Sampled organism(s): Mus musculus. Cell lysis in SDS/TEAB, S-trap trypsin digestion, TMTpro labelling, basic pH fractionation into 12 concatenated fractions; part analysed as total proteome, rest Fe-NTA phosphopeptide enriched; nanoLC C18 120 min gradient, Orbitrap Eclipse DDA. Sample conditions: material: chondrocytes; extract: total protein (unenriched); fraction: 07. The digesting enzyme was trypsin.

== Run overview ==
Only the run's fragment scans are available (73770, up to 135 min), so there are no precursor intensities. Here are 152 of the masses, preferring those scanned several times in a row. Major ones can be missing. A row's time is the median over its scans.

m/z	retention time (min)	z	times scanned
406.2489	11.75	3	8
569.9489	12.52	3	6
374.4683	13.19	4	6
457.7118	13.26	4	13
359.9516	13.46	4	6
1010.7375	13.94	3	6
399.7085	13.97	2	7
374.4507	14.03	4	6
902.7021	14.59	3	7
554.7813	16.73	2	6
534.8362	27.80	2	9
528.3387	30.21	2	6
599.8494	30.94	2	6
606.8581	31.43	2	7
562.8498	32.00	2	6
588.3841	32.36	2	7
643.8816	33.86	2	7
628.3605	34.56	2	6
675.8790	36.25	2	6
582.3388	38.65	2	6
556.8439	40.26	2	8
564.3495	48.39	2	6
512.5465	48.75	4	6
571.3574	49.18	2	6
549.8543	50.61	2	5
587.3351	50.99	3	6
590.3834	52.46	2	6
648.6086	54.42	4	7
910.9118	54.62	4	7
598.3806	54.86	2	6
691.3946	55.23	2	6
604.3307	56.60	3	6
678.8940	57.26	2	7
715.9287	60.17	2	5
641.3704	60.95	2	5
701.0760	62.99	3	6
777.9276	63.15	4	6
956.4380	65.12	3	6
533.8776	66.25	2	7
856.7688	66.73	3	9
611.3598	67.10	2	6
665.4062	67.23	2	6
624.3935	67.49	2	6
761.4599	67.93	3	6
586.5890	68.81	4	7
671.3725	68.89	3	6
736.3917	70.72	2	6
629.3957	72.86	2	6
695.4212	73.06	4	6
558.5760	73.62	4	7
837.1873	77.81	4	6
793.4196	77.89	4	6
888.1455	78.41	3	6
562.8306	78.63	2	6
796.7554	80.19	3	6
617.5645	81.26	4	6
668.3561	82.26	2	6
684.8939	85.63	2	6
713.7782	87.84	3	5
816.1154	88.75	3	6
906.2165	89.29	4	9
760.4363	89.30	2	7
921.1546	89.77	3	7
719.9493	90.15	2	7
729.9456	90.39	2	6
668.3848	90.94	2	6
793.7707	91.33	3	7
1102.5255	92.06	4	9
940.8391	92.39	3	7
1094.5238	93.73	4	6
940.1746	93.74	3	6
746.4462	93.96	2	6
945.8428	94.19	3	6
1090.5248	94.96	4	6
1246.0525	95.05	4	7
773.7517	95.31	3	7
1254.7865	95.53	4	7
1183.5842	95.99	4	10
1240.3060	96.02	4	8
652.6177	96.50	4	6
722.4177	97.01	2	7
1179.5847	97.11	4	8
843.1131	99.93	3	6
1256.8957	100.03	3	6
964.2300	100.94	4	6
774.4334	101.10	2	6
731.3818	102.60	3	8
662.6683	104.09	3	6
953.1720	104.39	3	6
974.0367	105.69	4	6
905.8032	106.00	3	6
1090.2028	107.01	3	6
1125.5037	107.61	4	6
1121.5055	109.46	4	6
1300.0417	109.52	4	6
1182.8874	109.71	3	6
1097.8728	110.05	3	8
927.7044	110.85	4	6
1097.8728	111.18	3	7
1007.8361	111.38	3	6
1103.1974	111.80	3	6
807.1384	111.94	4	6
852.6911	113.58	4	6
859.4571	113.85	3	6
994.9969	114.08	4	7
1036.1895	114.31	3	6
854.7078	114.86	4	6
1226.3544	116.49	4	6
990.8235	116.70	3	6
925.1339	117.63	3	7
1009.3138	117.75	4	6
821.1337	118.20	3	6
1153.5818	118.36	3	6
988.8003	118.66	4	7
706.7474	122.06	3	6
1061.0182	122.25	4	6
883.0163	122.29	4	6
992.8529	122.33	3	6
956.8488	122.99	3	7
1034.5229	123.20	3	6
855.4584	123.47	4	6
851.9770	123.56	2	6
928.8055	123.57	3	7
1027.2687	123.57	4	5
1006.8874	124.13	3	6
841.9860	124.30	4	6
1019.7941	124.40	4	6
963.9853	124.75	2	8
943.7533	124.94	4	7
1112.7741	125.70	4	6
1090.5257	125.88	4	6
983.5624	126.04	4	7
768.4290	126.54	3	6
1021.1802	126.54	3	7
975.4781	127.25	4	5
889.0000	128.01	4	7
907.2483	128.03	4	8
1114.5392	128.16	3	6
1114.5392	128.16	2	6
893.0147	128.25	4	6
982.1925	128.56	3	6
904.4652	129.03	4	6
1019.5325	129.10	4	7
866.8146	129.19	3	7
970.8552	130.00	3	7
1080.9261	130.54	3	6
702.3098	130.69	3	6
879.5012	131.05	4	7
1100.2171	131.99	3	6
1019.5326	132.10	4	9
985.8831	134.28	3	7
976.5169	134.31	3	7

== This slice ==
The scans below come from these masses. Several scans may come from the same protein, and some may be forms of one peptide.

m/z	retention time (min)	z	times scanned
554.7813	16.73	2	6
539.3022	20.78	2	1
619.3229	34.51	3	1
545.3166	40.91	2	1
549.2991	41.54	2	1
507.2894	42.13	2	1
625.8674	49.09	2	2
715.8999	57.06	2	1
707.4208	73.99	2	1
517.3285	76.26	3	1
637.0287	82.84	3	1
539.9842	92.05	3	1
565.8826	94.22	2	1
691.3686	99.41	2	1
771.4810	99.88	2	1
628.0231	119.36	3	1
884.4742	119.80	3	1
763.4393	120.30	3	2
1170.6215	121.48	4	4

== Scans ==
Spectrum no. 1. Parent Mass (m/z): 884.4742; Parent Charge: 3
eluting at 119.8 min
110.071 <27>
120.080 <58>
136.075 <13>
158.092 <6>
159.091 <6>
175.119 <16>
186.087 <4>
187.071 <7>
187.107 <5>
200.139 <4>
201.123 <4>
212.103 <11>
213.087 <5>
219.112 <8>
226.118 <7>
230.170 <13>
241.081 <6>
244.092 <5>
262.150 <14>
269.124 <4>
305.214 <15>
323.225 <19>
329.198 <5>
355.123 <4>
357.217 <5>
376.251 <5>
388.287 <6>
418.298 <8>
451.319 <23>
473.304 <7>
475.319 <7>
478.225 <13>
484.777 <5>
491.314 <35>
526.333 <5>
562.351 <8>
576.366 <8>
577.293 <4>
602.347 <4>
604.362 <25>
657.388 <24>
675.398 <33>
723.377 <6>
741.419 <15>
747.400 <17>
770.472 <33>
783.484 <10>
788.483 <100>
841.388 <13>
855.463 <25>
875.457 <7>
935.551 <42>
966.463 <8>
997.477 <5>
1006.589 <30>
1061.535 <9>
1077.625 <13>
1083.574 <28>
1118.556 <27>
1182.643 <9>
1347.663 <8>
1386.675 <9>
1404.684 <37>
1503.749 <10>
Ions assigned:
* 175.119 = y1
* 478.225 = y4
* 577.293 = y5
* 747.400 = y7
* 875.457 = y8
* 1061.535 = y9
* 1118.556 = y10
* 1347.663 = y12
* 1404.684 = y13
* 1503.749 = y14
* 491.314 = b2
* 675.398 = b4
* 788.483 = b5
* 935.551 = b6
* 1006.589 = b7
* 1077.625 = b8
* 158.092 = y1-17
* 1386.675 = y13-18
* 473.304 = b2-18
* 657.388 = b4-18
* 770.472 = b5-18
* 186.087 = QG internal
* 187.107 = VS internal
* 201.123 = SI internal
* 219.112 = FA internal
* 120.080 = imm(F)
* 159.091 = imm(W)
* 305.214 = intact tag
Best match: (tmtpro)-SVPSIFAAAVGTQGWQGLVSSER (very high, 99%)
Source protein: Angiomotin-like protein 2 (Amotl2, Q8K371)

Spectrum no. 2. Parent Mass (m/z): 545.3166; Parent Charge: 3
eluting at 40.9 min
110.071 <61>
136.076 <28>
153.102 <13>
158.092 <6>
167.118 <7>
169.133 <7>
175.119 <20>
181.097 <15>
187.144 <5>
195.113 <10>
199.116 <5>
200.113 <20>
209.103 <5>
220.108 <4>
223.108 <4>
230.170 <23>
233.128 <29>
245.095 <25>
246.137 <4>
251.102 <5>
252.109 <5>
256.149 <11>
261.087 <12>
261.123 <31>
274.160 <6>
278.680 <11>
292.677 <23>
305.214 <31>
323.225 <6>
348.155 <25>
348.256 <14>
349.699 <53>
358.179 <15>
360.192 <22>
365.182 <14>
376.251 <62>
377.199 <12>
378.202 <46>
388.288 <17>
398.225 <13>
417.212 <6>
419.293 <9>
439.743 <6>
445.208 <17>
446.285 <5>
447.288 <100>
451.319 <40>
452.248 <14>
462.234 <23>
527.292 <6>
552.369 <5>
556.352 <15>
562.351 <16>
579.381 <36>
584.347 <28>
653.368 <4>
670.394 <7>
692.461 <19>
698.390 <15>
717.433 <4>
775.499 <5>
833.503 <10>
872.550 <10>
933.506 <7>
Ions assigned:
* 451.319 = y1
* 579.381 = y2
* 692.461 = y3
* 376.251 = b1
* 447.288 = b2
* 584.347 = b3
* 292.677 = b3^2
* 698.390 = b4
* 349.699 = b4^2
* 398.225 = b5^2
* 562.351 = y2-17
* 775.499 = y4-64
* 872.550 = y5-64
* 348.256 = a1
* 419.293 = a2
* 556.352 = a3
* 670.394 = a4
* 209.103 = AH internal
* 245.095 = PM(ox) internal
* 252.109 = HN internal
* 358.179 = PM(ox)I internal
* 110.071 = imm(H)
* 305.214 = intact tag
Best match: (tmtpro)-AAHNPM(ox)IQK(tmtpro) (very high, 99%)
Source protein: RING finger protein 113A (Rnf113a2, Q9D7A3)

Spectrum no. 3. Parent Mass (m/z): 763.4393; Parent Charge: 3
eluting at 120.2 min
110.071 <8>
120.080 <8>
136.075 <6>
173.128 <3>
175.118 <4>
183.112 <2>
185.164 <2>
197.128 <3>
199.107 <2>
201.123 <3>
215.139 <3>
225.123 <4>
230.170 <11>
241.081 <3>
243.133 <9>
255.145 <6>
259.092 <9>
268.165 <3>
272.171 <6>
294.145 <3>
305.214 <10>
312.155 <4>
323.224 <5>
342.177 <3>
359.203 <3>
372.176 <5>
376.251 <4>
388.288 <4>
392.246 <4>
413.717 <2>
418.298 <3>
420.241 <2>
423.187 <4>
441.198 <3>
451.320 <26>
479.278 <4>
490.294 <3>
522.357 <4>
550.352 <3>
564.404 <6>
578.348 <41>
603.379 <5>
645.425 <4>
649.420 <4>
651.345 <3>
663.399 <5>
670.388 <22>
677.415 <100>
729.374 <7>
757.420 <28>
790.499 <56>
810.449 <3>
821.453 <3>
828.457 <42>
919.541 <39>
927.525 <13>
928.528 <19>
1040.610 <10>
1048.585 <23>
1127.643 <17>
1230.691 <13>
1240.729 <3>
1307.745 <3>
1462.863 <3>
Ions assigned:
* 175.118 = y1
* 272.171 = y2
* 359.203 = y3
* 670.388 = y6
* 757.420 = y7
* 828.457 = y8
* 927.525 = y9
* 1040.610 = y10
* 1127.643 = y11
* 1240.729 = y12
* 392.246 = b1
* 479.278 = b2
* 578.348 = b3
* 677.415 = b4
* 790.499 = b5
* 919.541 = b6
* 1048.585 = b7
* 255.145 = y2-17
* 342.177 = y3-17
* 810.449 = y8-18
* 1230.691 = b9-18
* 550.352 = a3
* 649.420 = a4
* 173.128 = LS-28 internal
* 183.112 = LS-18 internal
* 197.128 = TL-18 internal
* 199.107 = PT internal
* 201.123 = LS internal
* 215.139 = TL internal
* 225.123 = IE-18 internal
* 241.081 = EE-18 internal
* 243.133 = IE internal
* 259.092 = EE internal
* 372.176 = IEE internal
* 305.214 = intact tag
Best match: (tmtpro)-SSVVIEELSLVASPTLSPR (very high, 99%)
Source protein: Serine/threonine-protein kinase N2 (Pkn2, Q8BWW9)

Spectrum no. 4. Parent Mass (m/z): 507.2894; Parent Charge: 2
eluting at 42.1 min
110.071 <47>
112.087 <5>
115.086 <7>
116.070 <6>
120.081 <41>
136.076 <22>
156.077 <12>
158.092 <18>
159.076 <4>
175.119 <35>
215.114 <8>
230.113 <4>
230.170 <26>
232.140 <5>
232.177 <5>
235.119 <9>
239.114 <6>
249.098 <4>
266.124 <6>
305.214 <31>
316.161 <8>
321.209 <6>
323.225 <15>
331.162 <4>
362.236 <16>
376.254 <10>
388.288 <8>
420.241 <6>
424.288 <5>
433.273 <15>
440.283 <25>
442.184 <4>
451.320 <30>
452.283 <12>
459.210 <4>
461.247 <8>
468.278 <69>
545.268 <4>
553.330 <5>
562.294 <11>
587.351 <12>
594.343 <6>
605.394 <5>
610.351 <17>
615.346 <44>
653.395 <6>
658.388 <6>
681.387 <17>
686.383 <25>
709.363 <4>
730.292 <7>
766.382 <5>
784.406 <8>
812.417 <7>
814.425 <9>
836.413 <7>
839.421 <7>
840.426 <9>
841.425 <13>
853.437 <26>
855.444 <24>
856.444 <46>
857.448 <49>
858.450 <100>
Ions assigned:
* 175.119 = y1
* 232.140 = y2
* 461.247 = y5
* 562.294 = y6
* 452.283 = b1
* 553.330 = b2
* 610.351 = b3
* 681.387 = b4
* 158.092 = y1-17
* 215.114 = y2-17
* 316.161 = y3-17
* 545.268 = y6-17
* 424.288 = a1
* 653.395 = a4
* 112.087 = imm(R-17)
* 120.081 = imm(F)
* 305.214 = intact tag
Best match: (tmtpro)-FTGATGR (very high, 99%)
Source protein: Protein yippee-like 5 (Ypel5, P62700)

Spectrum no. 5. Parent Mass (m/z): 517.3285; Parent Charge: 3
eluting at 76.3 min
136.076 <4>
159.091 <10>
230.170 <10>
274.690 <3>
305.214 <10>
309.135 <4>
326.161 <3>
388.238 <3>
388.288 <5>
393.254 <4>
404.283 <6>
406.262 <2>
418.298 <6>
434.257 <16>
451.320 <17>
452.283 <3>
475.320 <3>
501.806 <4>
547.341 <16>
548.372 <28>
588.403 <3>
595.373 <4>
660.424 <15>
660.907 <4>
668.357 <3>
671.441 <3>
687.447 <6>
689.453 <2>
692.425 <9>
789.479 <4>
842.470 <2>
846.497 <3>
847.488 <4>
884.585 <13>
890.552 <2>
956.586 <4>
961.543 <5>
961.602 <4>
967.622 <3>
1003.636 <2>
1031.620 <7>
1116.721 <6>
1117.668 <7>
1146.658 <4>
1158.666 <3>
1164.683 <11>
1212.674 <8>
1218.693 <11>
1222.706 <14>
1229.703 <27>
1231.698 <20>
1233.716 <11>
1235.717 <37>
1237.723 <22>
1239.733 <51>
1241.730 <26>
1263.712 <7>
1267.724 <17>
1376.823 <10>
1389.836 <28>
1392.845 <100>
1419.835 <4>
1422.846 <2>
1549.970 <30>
Ions assigned:
* 451.320 = y1
* 548.372 = y2
* 274.690 = y2^2
* 890.552 = y4
* 1003.636 = y5
* 1116.721 = y6
* 434.257 = b1
* 547.341 = b2
* 660.424 = b3
* 846.497 = b4
* 501.806 = b5^2
* 687.447 = y3-17
* 406.262 = a1
* 1549.970 = prec
* 159.091 = imm(W)
* 305.214 = intact tag
Best match: (tmtpro)-EILWRPK(tmtpro) (very high, 99%)
Source protein: Asparagine synthetase [glutamine-hydrolyzing] (Asns, Q61024)

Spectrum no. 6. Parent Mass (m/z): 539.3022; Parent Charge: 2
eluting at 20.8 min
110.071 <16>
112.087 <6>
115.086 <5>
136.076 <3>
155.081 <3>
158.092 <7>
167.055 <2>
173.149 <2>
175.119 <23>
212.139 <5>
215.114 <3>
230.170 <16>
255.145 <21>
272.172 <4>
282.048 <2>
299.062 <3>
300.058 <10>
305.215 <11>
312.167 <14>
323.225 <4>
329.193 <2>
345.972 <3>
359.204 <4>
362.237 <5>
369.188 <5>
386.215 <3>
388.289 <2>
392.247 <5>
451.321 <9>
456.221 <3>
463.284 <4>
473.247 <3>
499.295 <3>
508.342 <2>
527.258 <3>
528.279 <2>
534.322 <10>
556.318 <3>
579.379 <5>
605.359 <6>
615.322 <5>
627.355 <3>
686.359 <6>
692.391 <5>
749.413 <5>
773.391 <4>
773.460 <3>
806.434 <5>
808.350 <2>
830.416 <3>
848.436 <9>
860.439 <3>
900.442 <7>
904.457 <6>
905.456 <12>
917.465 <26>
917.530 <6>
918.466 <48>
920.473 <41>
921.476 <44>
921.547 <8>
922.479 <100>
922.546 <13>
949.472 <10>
Ions assigned:
* 175.119 = y1
* 272.172 = y2
* 329.193 = y3
* 386.215 = y4
* 473.247 = y5
* 615.322 = y7
* 686.359 = y8
* 392.247 = b1
* 463.284 = b2
* 534.322 = b3
* 605.359 = b4
* 692.391 = b5
* 749.413 = b6
* 806.434 = b7
* 158.092 = y1-17
* 255.145 = y2-17
* 312.167 = y3-17
* 369.188 = y4-17
* 456.221 = y5-17
* 527.258 = y6-17
* 112.087 = imm(R-17)
* 305.215 = intact tag
Best match: (tmtpro)-SAAASGGPR (very high, 99%)
Source protein: Numb-like protein (Numbl, O08919)

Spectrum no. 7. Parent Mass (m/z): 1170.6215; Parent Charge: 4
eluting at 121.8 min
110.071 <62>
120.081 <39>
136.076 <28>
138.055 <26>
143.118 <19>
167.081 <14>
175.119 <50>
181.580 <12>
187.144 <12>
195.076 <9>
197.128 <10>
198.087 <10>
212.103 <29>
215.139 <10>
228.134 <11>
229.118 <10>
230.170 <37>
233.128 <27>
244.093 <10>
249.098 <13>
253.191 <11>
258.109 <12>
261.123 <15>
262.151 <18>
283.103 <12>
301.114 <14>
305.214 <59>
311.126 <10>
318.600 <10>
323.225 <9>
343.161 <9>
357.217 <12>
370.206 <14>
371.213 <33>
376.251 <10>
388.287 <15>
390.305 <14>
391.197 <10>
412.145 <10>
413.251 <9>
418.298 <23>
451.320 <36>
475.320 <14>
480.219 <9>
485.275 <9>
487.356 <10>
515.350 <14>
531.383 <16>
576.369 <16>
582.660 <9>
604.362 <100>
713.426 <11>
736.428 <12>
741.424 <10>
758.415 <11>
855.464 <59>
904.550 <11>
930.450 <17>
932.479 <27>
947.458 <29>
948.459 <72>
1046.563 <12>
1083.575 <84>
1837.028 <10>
Ions assigned: none made
Best match: not identified

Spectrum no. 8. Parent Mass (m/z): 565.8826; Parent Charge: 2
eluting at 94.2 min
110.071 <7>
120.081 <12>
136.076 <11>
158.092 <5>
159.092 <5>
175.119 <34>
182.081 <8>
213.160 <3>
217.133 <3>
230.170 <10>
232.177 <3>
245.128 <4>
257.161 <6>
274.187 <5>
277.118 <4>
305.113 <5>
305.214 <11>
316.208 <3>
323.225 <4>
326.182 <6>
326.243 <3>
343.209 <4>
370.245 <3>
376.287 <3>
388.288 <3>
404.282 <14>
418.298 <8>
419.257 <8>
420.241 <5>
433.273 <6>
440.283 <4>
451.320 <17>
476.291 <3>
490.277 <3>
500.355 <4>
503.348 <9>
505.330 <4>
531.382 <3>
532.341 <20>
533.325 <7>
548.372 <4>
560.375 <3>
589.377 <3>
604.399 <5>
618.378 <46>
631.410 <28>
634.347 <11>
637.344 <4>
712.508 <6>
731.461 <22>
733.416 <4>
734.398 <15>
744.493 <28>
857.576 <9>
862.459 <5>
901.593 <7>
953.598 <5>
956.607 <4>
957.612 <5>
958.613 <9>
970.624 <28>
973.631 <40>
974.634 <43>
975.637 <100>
Ions assigned:
* 175.119 = y1
* 274.187 = y2
* 500.355 = y4
* 712.508 = y6
* 419.257 = b1
* 532.341 = b2
* 631.410 = b3
* 744.493 = b4
* 857.576 = b5
* 158.092 = y1-17
* 257.161 = y2-17
* 370.245 = y3-17
* 326.243 = LVL internal
* 305.214 = intact tag
Best match: (tmtpro)-NLVLLVR (very high, 99%)
Source protein: Large ribosomal subunit protein mL46 (Mrpl46, Q9EQI8)

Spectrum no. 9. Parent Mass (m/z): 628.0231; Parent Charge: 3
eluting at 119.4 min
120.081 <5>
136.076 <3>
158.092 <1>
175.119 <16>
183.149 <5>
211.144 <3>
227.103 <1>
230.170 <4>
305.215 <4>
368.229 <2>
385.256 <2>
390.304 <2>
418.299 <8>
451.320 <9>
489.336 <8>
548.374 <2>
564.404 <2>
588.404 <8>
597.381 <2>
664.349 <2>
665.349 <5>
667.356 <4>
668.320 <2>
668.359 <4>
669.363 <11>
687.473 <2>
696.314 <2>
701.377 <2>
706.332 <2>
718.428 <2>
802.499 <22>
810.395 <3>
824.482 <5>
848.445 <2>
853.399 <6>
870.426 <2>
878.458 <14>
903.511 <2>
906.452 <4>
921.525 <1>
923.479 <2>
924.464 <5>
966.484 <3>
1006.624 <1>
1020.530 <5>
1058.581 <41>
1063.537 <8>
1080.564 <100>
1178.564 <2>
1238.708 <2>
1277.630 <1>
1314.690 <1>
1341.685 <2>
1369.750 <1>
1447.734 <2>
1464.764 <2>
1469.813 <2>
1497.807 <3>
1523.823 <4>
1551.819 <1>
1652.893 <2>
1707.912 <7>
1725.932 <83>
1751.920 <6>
Ions assigned:
* 175.119 = y1
* 385.256 = y3
* 701.377 = y6
* 848.445 = y7
* 1058.581 = y9
* 1464.764 = y13
* 418.299 = b1
* 489.336 = b2
* 588.404 = b3
* 687.473 = b4
* 824.482 = b5
* 1238.708 = b9
* 1369.750 = b10
* 1497.807 = b11
* 158.092 = y1-17
* 368.229 = y3-17
* 1178.564 = y10-17
* 1277.630 = y11-17
* 1447.734 = y13-17
* 390.304 = a1
* 1469.813 = a11
* 120.081 = imm(F)
* 305.215 = intact tag
Best match: (tmtpro)-LAVVDPLFGMQPIR plus a sodium ion in place of a proton (+21.982 Da), site not determined (high, 90%)
Source protein: Asparagine synthetase [glutamine-hydrolyzing] (Asns, Q61024)

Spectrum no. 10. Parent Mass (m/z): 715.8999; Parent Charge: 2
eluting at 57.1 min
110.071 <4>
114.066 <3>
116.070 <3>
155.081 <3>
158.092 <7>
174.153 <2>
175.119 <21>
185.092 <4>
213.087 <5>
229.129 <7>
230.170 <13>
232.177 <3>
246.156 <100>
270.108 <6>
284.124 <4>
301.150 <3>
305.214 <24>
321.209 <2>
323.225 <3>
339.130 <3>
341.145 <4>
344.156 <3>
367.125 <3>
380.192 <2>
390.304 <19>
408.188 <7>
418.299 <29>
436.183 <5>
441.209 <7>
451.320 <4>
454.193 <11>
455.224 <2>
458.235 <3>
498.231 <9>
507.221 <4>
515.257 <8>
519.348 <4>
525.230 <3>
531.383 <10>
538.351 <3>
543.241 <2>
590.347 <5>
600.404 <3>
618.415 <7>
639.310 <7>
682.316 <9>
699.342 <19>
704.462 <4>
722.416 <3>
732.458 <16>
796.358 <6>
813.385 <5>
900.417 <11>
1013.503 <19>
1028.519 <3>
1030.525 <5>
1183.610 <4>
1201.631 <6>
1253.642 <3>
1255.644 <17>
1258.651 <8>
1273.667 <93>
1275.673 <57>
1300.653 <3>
Ions assigned:
* 175.119 = y1
* 246.156 = y2
* 458.235 = y4
* 515.257 = y5
* 699.342 = y7
* 813.385 = y8
* 900.417 = y9
* 1013.503 = y10
* 418.299 = b1
* 531.383 = b2
* 618.415 = b3
* 732.458 = b4
* 158.092 = y1-17
* 229.129 = y2-17
* 344.156 = y3-17
* 441.209 = y4-17
* 498.231 = y5-17
* 682.316 = y7-17
* 796.358 = y8-17
* 600.404 = b3-18
* 390.304 = a1
* 704.462 = a4
* 155.081 = GP internal
* 185.092 = PS internal
* 213.087 = PD internal
* 270.108 = GPD internal
* 284.124 = PDA internal
* 341.145 = GPDA internal
* 454.193 = PSGPD internal
* 525.230 = PSGPDA internal
* 305.214 = intact tag
Best match: (tmtpro)-ILSNPSGPDAR (very high, 99%)
Source protein: Phosphoethanolamine/phosphocholine phosphatase (Phospho1, Q8R2H9)

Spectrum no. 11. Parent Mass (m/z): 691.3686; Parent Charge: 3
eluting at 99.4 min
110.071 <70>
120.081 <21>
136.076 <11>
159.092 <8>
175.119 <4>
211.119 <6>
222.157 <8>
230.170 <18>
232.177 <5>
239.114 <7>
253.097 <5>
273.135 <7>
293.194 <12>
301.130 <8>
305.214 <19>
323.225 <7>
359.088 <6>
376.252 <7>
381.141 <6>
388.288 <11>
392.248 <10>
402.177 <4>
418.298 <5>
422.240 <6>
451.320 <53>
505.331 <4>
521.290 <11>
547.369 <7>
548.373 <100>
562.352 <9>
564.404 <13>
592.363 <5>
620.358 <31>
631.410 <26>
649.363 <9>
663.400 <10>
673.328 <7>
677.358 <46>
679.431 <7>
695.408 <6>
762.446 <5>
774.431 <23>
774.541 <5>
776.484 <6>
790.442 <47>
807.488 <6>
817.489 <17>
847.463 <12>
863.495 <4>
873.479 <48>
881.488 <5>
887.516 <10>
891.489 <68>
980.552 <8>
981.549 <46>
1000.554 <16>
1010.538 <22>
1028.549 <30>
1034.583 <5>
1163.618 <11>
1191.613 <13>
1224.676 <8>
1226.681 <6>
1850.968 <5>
Ions assigned:
* 451.320 = y1
* 548.373 = y2
* 695.408 = y3
* 881.488 = y4
* 376.252 = b1
* 677.358 = b3
* 790.442 = b4
* 891.489 = b5
* 1028.549 = b6
* 1191.613 = b7
* 631.410 = y3-64
* 817.489 = y4-64
* 980.552 = y5-64
* 873.479 = b5-18
* 1010.538 = b6-18
* 649.363 = a3
* 762.446 = a4
* 863.495 = a5
* 1000.554 = a6
* 1163.618 = a7
* 211.119 = TH-28 internal
* 239.114 = TH internal
* 273.135 = HY-28 internal
* 301.130 = HY internal
* 402.177 = THY internal
* 110.071 = imm(H)
* 136.076 = imm(Y)
* 159.092 = imm(W)
* 305.214 = intact tag
Best match: (tmtpro)-ADWLTHYWM(ox)PK(tmtpro) (very high, 99%)
Source protein: Asparagine synthetase [glutamine-hydrolyzing] (Asns, Q61024)

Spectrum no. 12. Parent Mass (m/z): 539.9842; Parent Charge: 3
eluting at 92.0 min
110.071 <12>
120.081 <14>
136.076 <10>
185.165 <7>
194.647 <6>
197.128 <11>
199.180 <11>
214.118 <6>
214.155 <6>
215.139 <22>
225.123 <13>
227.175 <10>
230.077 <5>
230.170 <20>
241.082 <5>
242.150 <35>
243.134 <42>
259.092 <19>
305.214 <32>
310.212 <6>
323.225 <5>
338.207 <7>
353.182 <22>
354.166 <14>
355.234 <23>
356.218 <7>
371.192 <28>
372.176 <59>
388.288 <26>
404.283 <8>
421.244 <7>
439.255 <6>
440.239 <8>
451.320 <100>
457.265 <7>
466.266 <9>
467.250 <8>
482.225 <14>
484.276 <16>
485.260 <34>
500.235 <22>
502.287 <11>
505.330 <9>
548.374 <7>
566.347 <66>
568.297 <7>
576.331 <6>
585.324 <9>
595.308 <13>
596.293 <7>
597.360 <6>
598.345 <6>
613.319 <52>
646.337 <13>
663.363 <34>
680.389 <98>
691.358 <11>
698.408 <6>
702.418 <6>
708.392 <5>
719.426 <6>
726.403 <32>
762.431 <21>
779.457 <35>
Ions assigned:
* 451.320 = y1
* 566.347 = y2
* 680.389 = y3
* 779.457 = y4
* 502.287 = y10^3
* 243.134 = b2
* 372.176 = b3
* 485.260 = b4
* 613.319 = b5
* 726.403 = b6
* 663.363 = y3-17
* 762.431 = y4-17
* 225.123 = b2-18
* 354.166 = b3-18
* 467.250 = b4-18
* 595.308 = b5-18
* 596.293 = b5-17
* 708.392 = b6-18
* 215.139 = a2
* 457.265 = a4
* 585.324 = a5
* 698.408 = a6
* 199.180 = LI-28 internal
* 214.118 = VN internal
* 214.155 = LQ-28 internal
* 227.175 = LI internal
* 230.077 = ND internal
* 241.082 = EE-18 internal
* 242.150 = LQ internal
* 259.092 = EE internal
* 353.182 = ELQ-18 internal
* 355.234 = LQL internal
* 371.192 = ELQ internal
* 484.276 = ELQL internal
* 500.235 = EELQ internal
* 305.214 = intact tag
Best match: IEELQLIVNDK(tmtpro) (very high, 98%)
Source protein: 26S proteasome regulatory subunit 8 (Psmc5, P62196)

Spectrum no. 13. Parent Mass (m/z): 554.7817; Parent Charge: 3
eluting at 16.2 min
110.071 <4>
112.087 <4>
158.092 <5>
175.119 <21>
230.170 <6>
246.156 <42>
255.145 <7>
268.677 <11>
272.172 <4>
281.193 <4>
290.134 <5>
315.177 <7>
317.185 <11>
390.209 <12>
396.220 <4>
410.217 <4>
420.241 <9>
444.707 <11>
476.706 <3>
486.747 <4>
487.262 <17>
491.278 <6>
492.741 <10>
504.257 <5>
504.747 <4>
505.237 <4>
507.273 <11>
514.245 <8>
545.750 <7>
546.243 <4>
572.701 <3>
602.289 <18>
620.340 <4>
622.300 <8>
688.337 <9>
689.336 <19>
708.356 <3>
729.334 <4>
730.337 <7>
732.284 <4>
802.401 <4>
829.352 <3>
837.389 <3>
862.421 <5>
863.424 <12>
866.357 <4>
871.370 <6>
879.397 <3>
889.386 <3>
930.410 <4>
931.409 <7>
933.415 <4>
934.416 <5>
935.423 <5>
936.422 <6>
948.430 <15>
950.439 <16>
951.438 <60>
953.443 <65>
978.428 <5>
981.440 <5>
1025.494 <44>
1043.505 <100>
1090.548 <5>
Ions assigned: none made
Best match: not identified

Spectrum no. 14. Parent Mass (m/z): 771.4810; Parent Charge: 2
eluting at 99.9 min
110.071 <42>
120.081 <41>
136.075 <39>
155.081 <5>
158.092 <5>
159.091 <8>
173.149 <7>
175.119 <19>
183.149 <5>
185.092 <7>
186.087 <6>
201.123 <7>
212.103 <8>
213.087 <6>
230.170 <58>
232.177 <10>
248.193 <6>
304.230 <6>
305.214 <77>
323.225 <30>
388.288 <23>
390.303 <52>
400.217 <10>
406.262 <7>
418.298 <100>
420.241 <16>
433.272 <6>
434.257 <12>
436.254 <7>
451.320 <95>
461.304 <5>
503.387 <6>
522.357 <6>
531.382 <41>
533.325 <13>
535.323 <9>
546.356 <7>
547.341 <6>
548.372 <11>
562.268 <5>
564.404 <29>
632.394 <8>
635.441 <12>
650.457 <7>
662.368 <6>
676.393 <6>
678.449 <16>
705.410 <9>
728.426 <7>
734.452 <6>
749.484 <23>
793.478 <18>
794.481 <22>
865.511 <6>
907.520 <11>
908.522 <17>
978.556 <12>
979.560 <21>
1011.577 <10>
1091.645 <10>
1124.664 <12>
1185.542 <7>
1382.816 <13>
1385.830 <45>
Ions assigned:
* 451.320 = y1
* 564.404 = y2
* 635.441 = y3
* 749.484 = y4
* 1011.577 = y6
* 1124.664 = y7
* 418.298 = b1
* 531.382 = b2
* 678.449 = b3
* 793.478 = b4
* 907.520 = b5
* 978.556 = b6
* 1091.645 = b7
* 390.303 = a1
* 503.387 = a2
* 650.457 = a3
* 158.092 = NA-28 internal
* 186.087 = NA internal
* 120.081 = imm(F)
* 305.214 = intact tag
Best match: (tmtpro)-ILFDNAIK(tmtpro) (very high, 99%)
Source protein: Asparagine synthetase [glutamine-hydrolyzing] (Asns, Q61024)

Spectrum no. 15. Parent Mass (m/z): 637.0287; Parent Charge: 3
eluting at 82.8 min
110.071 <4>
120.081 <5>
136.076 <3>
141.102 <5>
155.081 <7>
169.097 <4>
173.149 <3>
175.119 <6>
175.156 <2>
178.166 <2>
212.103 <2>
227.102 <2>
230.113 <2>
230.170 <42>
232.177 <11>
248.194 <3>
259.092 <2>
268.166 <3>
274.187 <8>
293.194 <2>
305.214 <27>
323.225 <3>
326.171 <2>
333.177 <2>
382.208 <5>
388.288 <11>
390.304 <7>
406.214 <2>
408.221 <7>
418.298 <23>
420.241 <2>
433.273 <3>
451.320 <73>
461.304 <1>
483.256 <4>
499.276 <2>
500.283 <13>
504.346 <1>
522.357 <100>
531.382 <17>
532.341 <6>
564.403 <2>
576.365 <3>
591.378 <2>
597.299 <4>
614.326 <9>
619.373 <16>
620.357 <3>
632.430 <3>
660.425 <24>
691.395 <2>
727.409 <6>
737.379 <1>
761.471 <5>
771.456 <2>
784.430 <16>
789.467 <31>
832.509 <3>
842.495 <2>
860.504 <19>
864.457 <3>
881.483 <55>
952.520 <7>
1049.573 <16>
Ions assigned:
* 175.119 = y1
* 274.187 = y2
* 500.283 = y4
* 614.326 = y5
* 727.409 = y6
* 784.430 = y7
* 881.483 = y8
* 952.520 = y9
* 1049.573 = y10
* 418.298 = b1
* 531.382 = b2
* 660.425 = b3
* 789.467 = b4
* 860.504 = b5
* 483.256 = y4-17
* 597.299 = y5-17
* 864.457 = y8-17
* 771.456 = b4-18
* 842.495 = b5-18
* 390.304 = a1
* 632.430 = a3
* 761.471 = a4
* 832.509 = a5
* 141.102 = AP-28 internal
* 155.081 = PG internal
* 169.097 = AP internal
* 212.103 = NP internal
* 227.102 = PE internal
* 259.092 = EE internal
* 268.166 = PGI internal
* 326.171 = PEV internal
* 382.208 = PGIN internal
* 305.214 = intact tag
Best match: (tmtpro)-IIEEAPAPGINPEVR (very high, 99%)
Source protein: Methylcrotonoyl-CoA carboxylase subunit alpha, mitochondrial (Mccc1, Q99MR8)

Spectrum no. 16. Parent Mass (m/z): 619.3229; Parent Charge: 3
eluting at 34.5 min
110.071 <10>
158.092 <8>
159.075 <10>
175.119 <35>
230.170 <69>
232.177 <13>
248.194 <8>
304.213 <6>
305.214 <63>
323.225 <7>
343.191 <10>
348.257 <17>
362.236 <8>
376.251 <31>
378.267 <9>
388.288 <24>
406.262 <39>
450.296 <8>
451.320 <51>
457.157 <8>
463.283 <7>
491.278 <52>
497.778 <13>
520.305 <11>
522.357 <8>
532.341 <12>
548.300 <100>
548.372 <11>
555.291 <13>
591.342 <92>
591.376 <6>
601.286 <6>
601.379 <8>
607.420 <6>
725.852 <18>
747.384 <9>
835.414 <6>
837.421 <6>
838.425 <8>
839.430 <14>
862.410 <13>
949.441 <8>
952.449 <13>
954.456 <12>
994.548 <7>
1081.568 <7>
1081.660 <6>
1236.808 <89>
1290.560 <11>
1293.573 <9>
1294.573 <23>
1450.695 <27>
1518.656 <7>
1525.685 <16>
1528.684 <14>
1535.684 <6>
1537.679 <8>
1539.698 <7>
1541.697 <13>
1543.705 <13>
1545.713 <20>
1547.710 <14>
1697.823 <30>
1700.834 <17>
Ions assigned:
* 175.119 = y1
* 607.420 = y2
* 304.213 = y2^2
* 994.548 = y5
* 497.778 = y5^2
* 555.291 = y6^2
* 1450.695 = y9
* 725.852 = y9^2
* 406.262 = b1
* 747.384 = b4
* 862.410 = b5
* 158.092 = y1-17
* 378.267 = a1
* 305.214 = intact tag
Best match: (tmtpro)-TPEDDEEEK(tmtpro)R (very high, 99%)
Source protein: Mitochondrial inner membrane m-AAA protease component paraplegin (Spg7, Q3ULF4)

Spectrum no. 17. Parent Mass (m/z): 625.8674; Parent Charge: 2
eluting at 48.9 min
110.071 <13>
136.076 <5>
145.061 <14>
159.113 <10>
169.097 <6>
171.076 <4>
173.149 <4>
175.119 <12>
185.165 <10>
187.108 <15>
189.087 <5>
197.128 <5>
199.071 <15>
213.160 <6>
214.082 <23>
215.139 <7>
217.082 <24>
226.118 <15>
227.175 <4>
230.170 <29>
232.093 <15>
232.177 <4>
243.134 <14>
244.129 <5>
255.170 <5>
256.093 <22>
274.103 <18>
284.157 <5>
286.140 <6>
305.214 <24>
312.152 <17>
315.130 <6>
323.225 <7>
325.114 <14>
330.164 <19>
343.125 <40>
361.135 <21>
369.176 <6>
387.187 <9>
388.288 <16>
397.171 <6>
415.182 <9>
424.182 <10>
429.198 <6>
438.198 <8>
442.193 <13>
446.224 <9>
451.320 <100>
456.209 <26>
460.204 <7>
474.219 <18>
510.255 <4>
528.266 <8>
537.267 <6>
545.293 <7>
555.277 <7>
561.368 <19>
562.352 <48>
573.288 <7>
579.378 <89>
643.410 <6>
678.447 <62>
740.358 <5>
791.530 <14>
Ions assigned:
* 451.320 = y1
* 579.378 = y2
* 678.447 = y3
* 791.530 = y4
* 187.108 = b2
* 244.129 = b3
* 460.204 = b5
* 573.288 = b6
* 561.368 = y2-18
* 562.352 = y2-17
* 169.097 = b2-18
* 226.118 = b3-18
* 442.193 = b5-18
* 555.277 = b6-18
* 159.113 = a2
* 545.293 = a6
* 145.061 = SG internal
* 185.165 = LV-28 internal
* 189.087 = SE-28 internal
* 199.071 = SE-18 internal
* 213.160 = LV internal
* 214.082 = SGS-18 internal
* 215.139 = EL-28 internal
* 217.082 = SE internal
* 232.093 = SGS internal
* 243.134 = EL internal
* 256.093 = GSE-18 internal
* 274.103 = GSE internal
* 330.164 = SEL internal
* 361.135 = SGSE internal
* 387.187 = GSEL internal
* 305.214 = intact tag
Best match: VSGSELVQK(tmtpro) (very high, 99%)
Source protein: 26S proteasome regulatory subunit 8 (Psmc5, P62196)

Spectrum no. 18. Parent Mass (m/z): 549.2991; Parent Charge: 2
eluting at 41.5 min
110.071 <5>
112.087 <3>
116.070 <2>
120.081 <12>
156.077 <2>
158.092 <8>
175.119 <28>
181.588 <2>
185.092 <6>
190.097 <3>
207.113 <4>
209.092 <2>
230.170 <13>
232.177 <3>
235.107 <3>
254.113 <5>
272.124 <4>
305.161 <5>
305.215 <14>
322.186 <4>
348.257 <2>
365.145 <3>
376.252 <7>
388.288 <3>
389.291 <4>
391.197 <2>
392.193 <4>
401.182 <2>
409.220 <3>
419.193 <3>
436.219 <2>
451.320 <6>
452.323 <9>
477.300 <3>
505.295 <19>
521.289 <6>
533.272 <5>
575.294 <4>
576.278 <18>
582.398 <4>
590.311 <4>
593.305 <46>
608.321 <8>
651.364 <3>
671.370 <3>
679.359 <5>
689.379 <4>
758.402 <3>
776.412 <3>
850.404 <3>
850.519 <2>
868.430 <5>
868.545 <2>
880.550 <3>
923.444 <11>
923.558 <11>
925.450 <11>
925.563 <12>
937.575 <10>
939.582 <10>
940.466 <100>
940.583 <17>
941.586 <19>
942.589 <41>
Ions assigned:
* 175.119 = y1
* 322.186 = y2
* 409.220 = y3
* 593.305 = y5
* 376.252 = b1
* 505.295 = b2
* 689.379 = b4
* 776.412 = b5
* 158.092 = y1-17
* 305.161 = y2-17
* 392.193 = y3-17
* 575.294 = y5-18
* 576.278 = y5-17
* 671.370 = b4-18
* 758.402 = b5-18
* 348.257 = a1
* 477.300 = a2
* 254.113 = PSS-18 internal
* 272.124 = PSS internal
* 419.193 = PSSF internal
* 112.087 = imm(R-17)
* 120.081 = imm(F)
* 305.215 = intact tag
Best match: (tmtpro)-AEPSSFR (very high, 99%)
Source protein: Phosphoethanolamine/phosphocholine phosphatase (Phospho1, Q8R2H9)

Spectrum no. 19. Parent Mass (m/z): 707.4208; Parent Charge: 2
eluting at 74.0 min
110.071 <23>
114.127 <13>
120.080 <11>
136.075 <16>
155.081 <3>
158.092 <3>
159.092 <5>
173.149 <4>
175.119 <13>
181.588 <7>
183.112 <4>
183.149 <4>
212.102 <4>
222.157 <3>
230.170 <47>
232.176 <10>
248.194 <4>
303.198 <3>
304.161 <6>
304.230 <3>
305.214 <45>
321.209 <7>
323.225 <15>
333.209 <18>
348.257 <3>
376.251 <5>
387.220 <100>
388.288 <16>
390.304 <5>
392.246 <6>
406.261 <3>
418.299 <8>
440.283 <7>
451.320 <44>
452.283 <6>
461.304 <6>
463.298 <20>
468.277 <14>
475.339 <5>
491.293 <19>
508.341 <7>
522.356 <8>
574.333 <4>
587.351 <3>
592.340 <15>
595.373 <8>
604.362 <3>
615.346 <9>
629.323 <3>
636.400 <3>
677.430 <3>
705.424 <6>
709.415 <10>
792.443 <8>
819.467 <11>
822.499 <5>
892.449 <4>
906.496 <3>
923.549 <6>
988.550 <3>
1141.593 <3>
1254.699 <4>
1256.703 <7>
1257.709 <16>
Ions assigned:
* 451.320 = y1
* 508.341 = y2
* 595.373 = y3
* 709.415 = y4
* 822.499 = y5
* 923.549 = y6
* 491.293 = b1
* 592.340 = b2
* 705.424 = b3
* 819.467 = b4
* 906.496 = b5
* 574.333 = b2-18
* 463.298 = a1
* 677.430 = a3
* 159.092 = imm(W)
* 305.214 = intact tag
Best match: (tmtpro)-WTLNSGK(tmtpro) (very high, 99%)
Source protein: Phostensin (Ppp1r18, Q8BQ30)

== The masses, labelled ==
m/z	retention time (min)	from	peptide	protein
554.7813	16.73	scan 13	no label	-
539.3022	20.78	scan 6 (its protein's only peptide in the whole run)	(tmtpro)-SAAASGGPR	Numbl (rests on one peptide)
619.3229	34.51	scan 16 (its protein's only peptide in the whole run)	(tmtpro)-TPEDDEEEK(tmtpro)R	Spg7 (rests on one peptide)
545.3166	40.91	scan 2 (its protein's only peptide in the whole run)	(tmtpro)-AAHNPM(ox)IQK(tmtpro)	Rnf113a2 (rests on one peptide)
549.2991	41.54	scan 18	(tmtpro)-AEPSSFR	Phospho1
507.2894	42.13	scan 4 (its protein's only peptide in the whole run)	(tmtpro)-FTGATGR	Ypel5 (rests on one peptide)
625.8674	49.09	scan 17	VSGSELVQK(tmtpro)	Psmc5
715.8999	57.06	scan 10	(tmtpro)-ILSNPSGPDAR	Phospho1
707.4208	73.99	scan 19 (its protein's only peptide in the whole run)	(tmtpro)-WTLNSGK(tmtpro)	Ppp1r18 (rests on one peptide)
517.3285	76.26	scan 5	(tmtpro)-EILWRPK(tmtpro)	Asns
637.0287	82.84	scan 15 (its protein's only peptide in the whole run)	(tmtpro)-IIEEAPAPGINPEVR	Mccc1 (rests on one peptide)
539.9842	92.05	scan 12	IEELQLIVNDK(tmtpro)	Psmc5
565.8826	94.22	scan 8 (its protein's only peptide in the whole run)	(tmtpro)-NLVLLVR	Mrpl46 (rests on one peptide)
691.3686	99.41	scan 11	(tmtpro)-ADWLTHYWM(ox)PK(tmtpro)	Asns
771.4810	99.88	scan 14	(tmtpro)-ILFDNAIK(tmtpro)	Asns
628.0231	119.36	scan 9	(tmtpro)-LAVVDPLFGMQPIR, carrying a sodium ion in place of a proton (+21.982 Da) at an undetermined site	Asns
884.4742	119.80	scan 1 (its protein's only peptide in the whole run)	(tmtpro)-SVPSIFAAAVGTQGWQGLVSSER	Amotl2 (rests on one peptide)
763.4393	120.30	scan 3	(tmtpro)-SSVVIEELSLVASPTLSPR	Pkn2
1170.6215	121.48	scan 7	no label	-

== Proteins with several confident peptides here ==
- Scans 5, 9, 11 and 14: 4 peptides of Asparagine synthetase [glutamine-hydrolyzing] (Asns, Q61024). These scans cover residues 50-63, 237-244, 461-467 and 530-540 of its 561 residues.
- Scans 10 and 18: 2 peptides of Phosphoethanolamine/phosphocholine phosphatase (Phospho1, Q8R2H9). These scans cover residues 145-155 and 238-244 of its 267 residues.
- Scans 12 and 17: 2 peptides of 26S proteasome regulatory subunit 8 (Psmc5, P62196). These scans cover residues 28-38 and 214-222 of its 406 residues.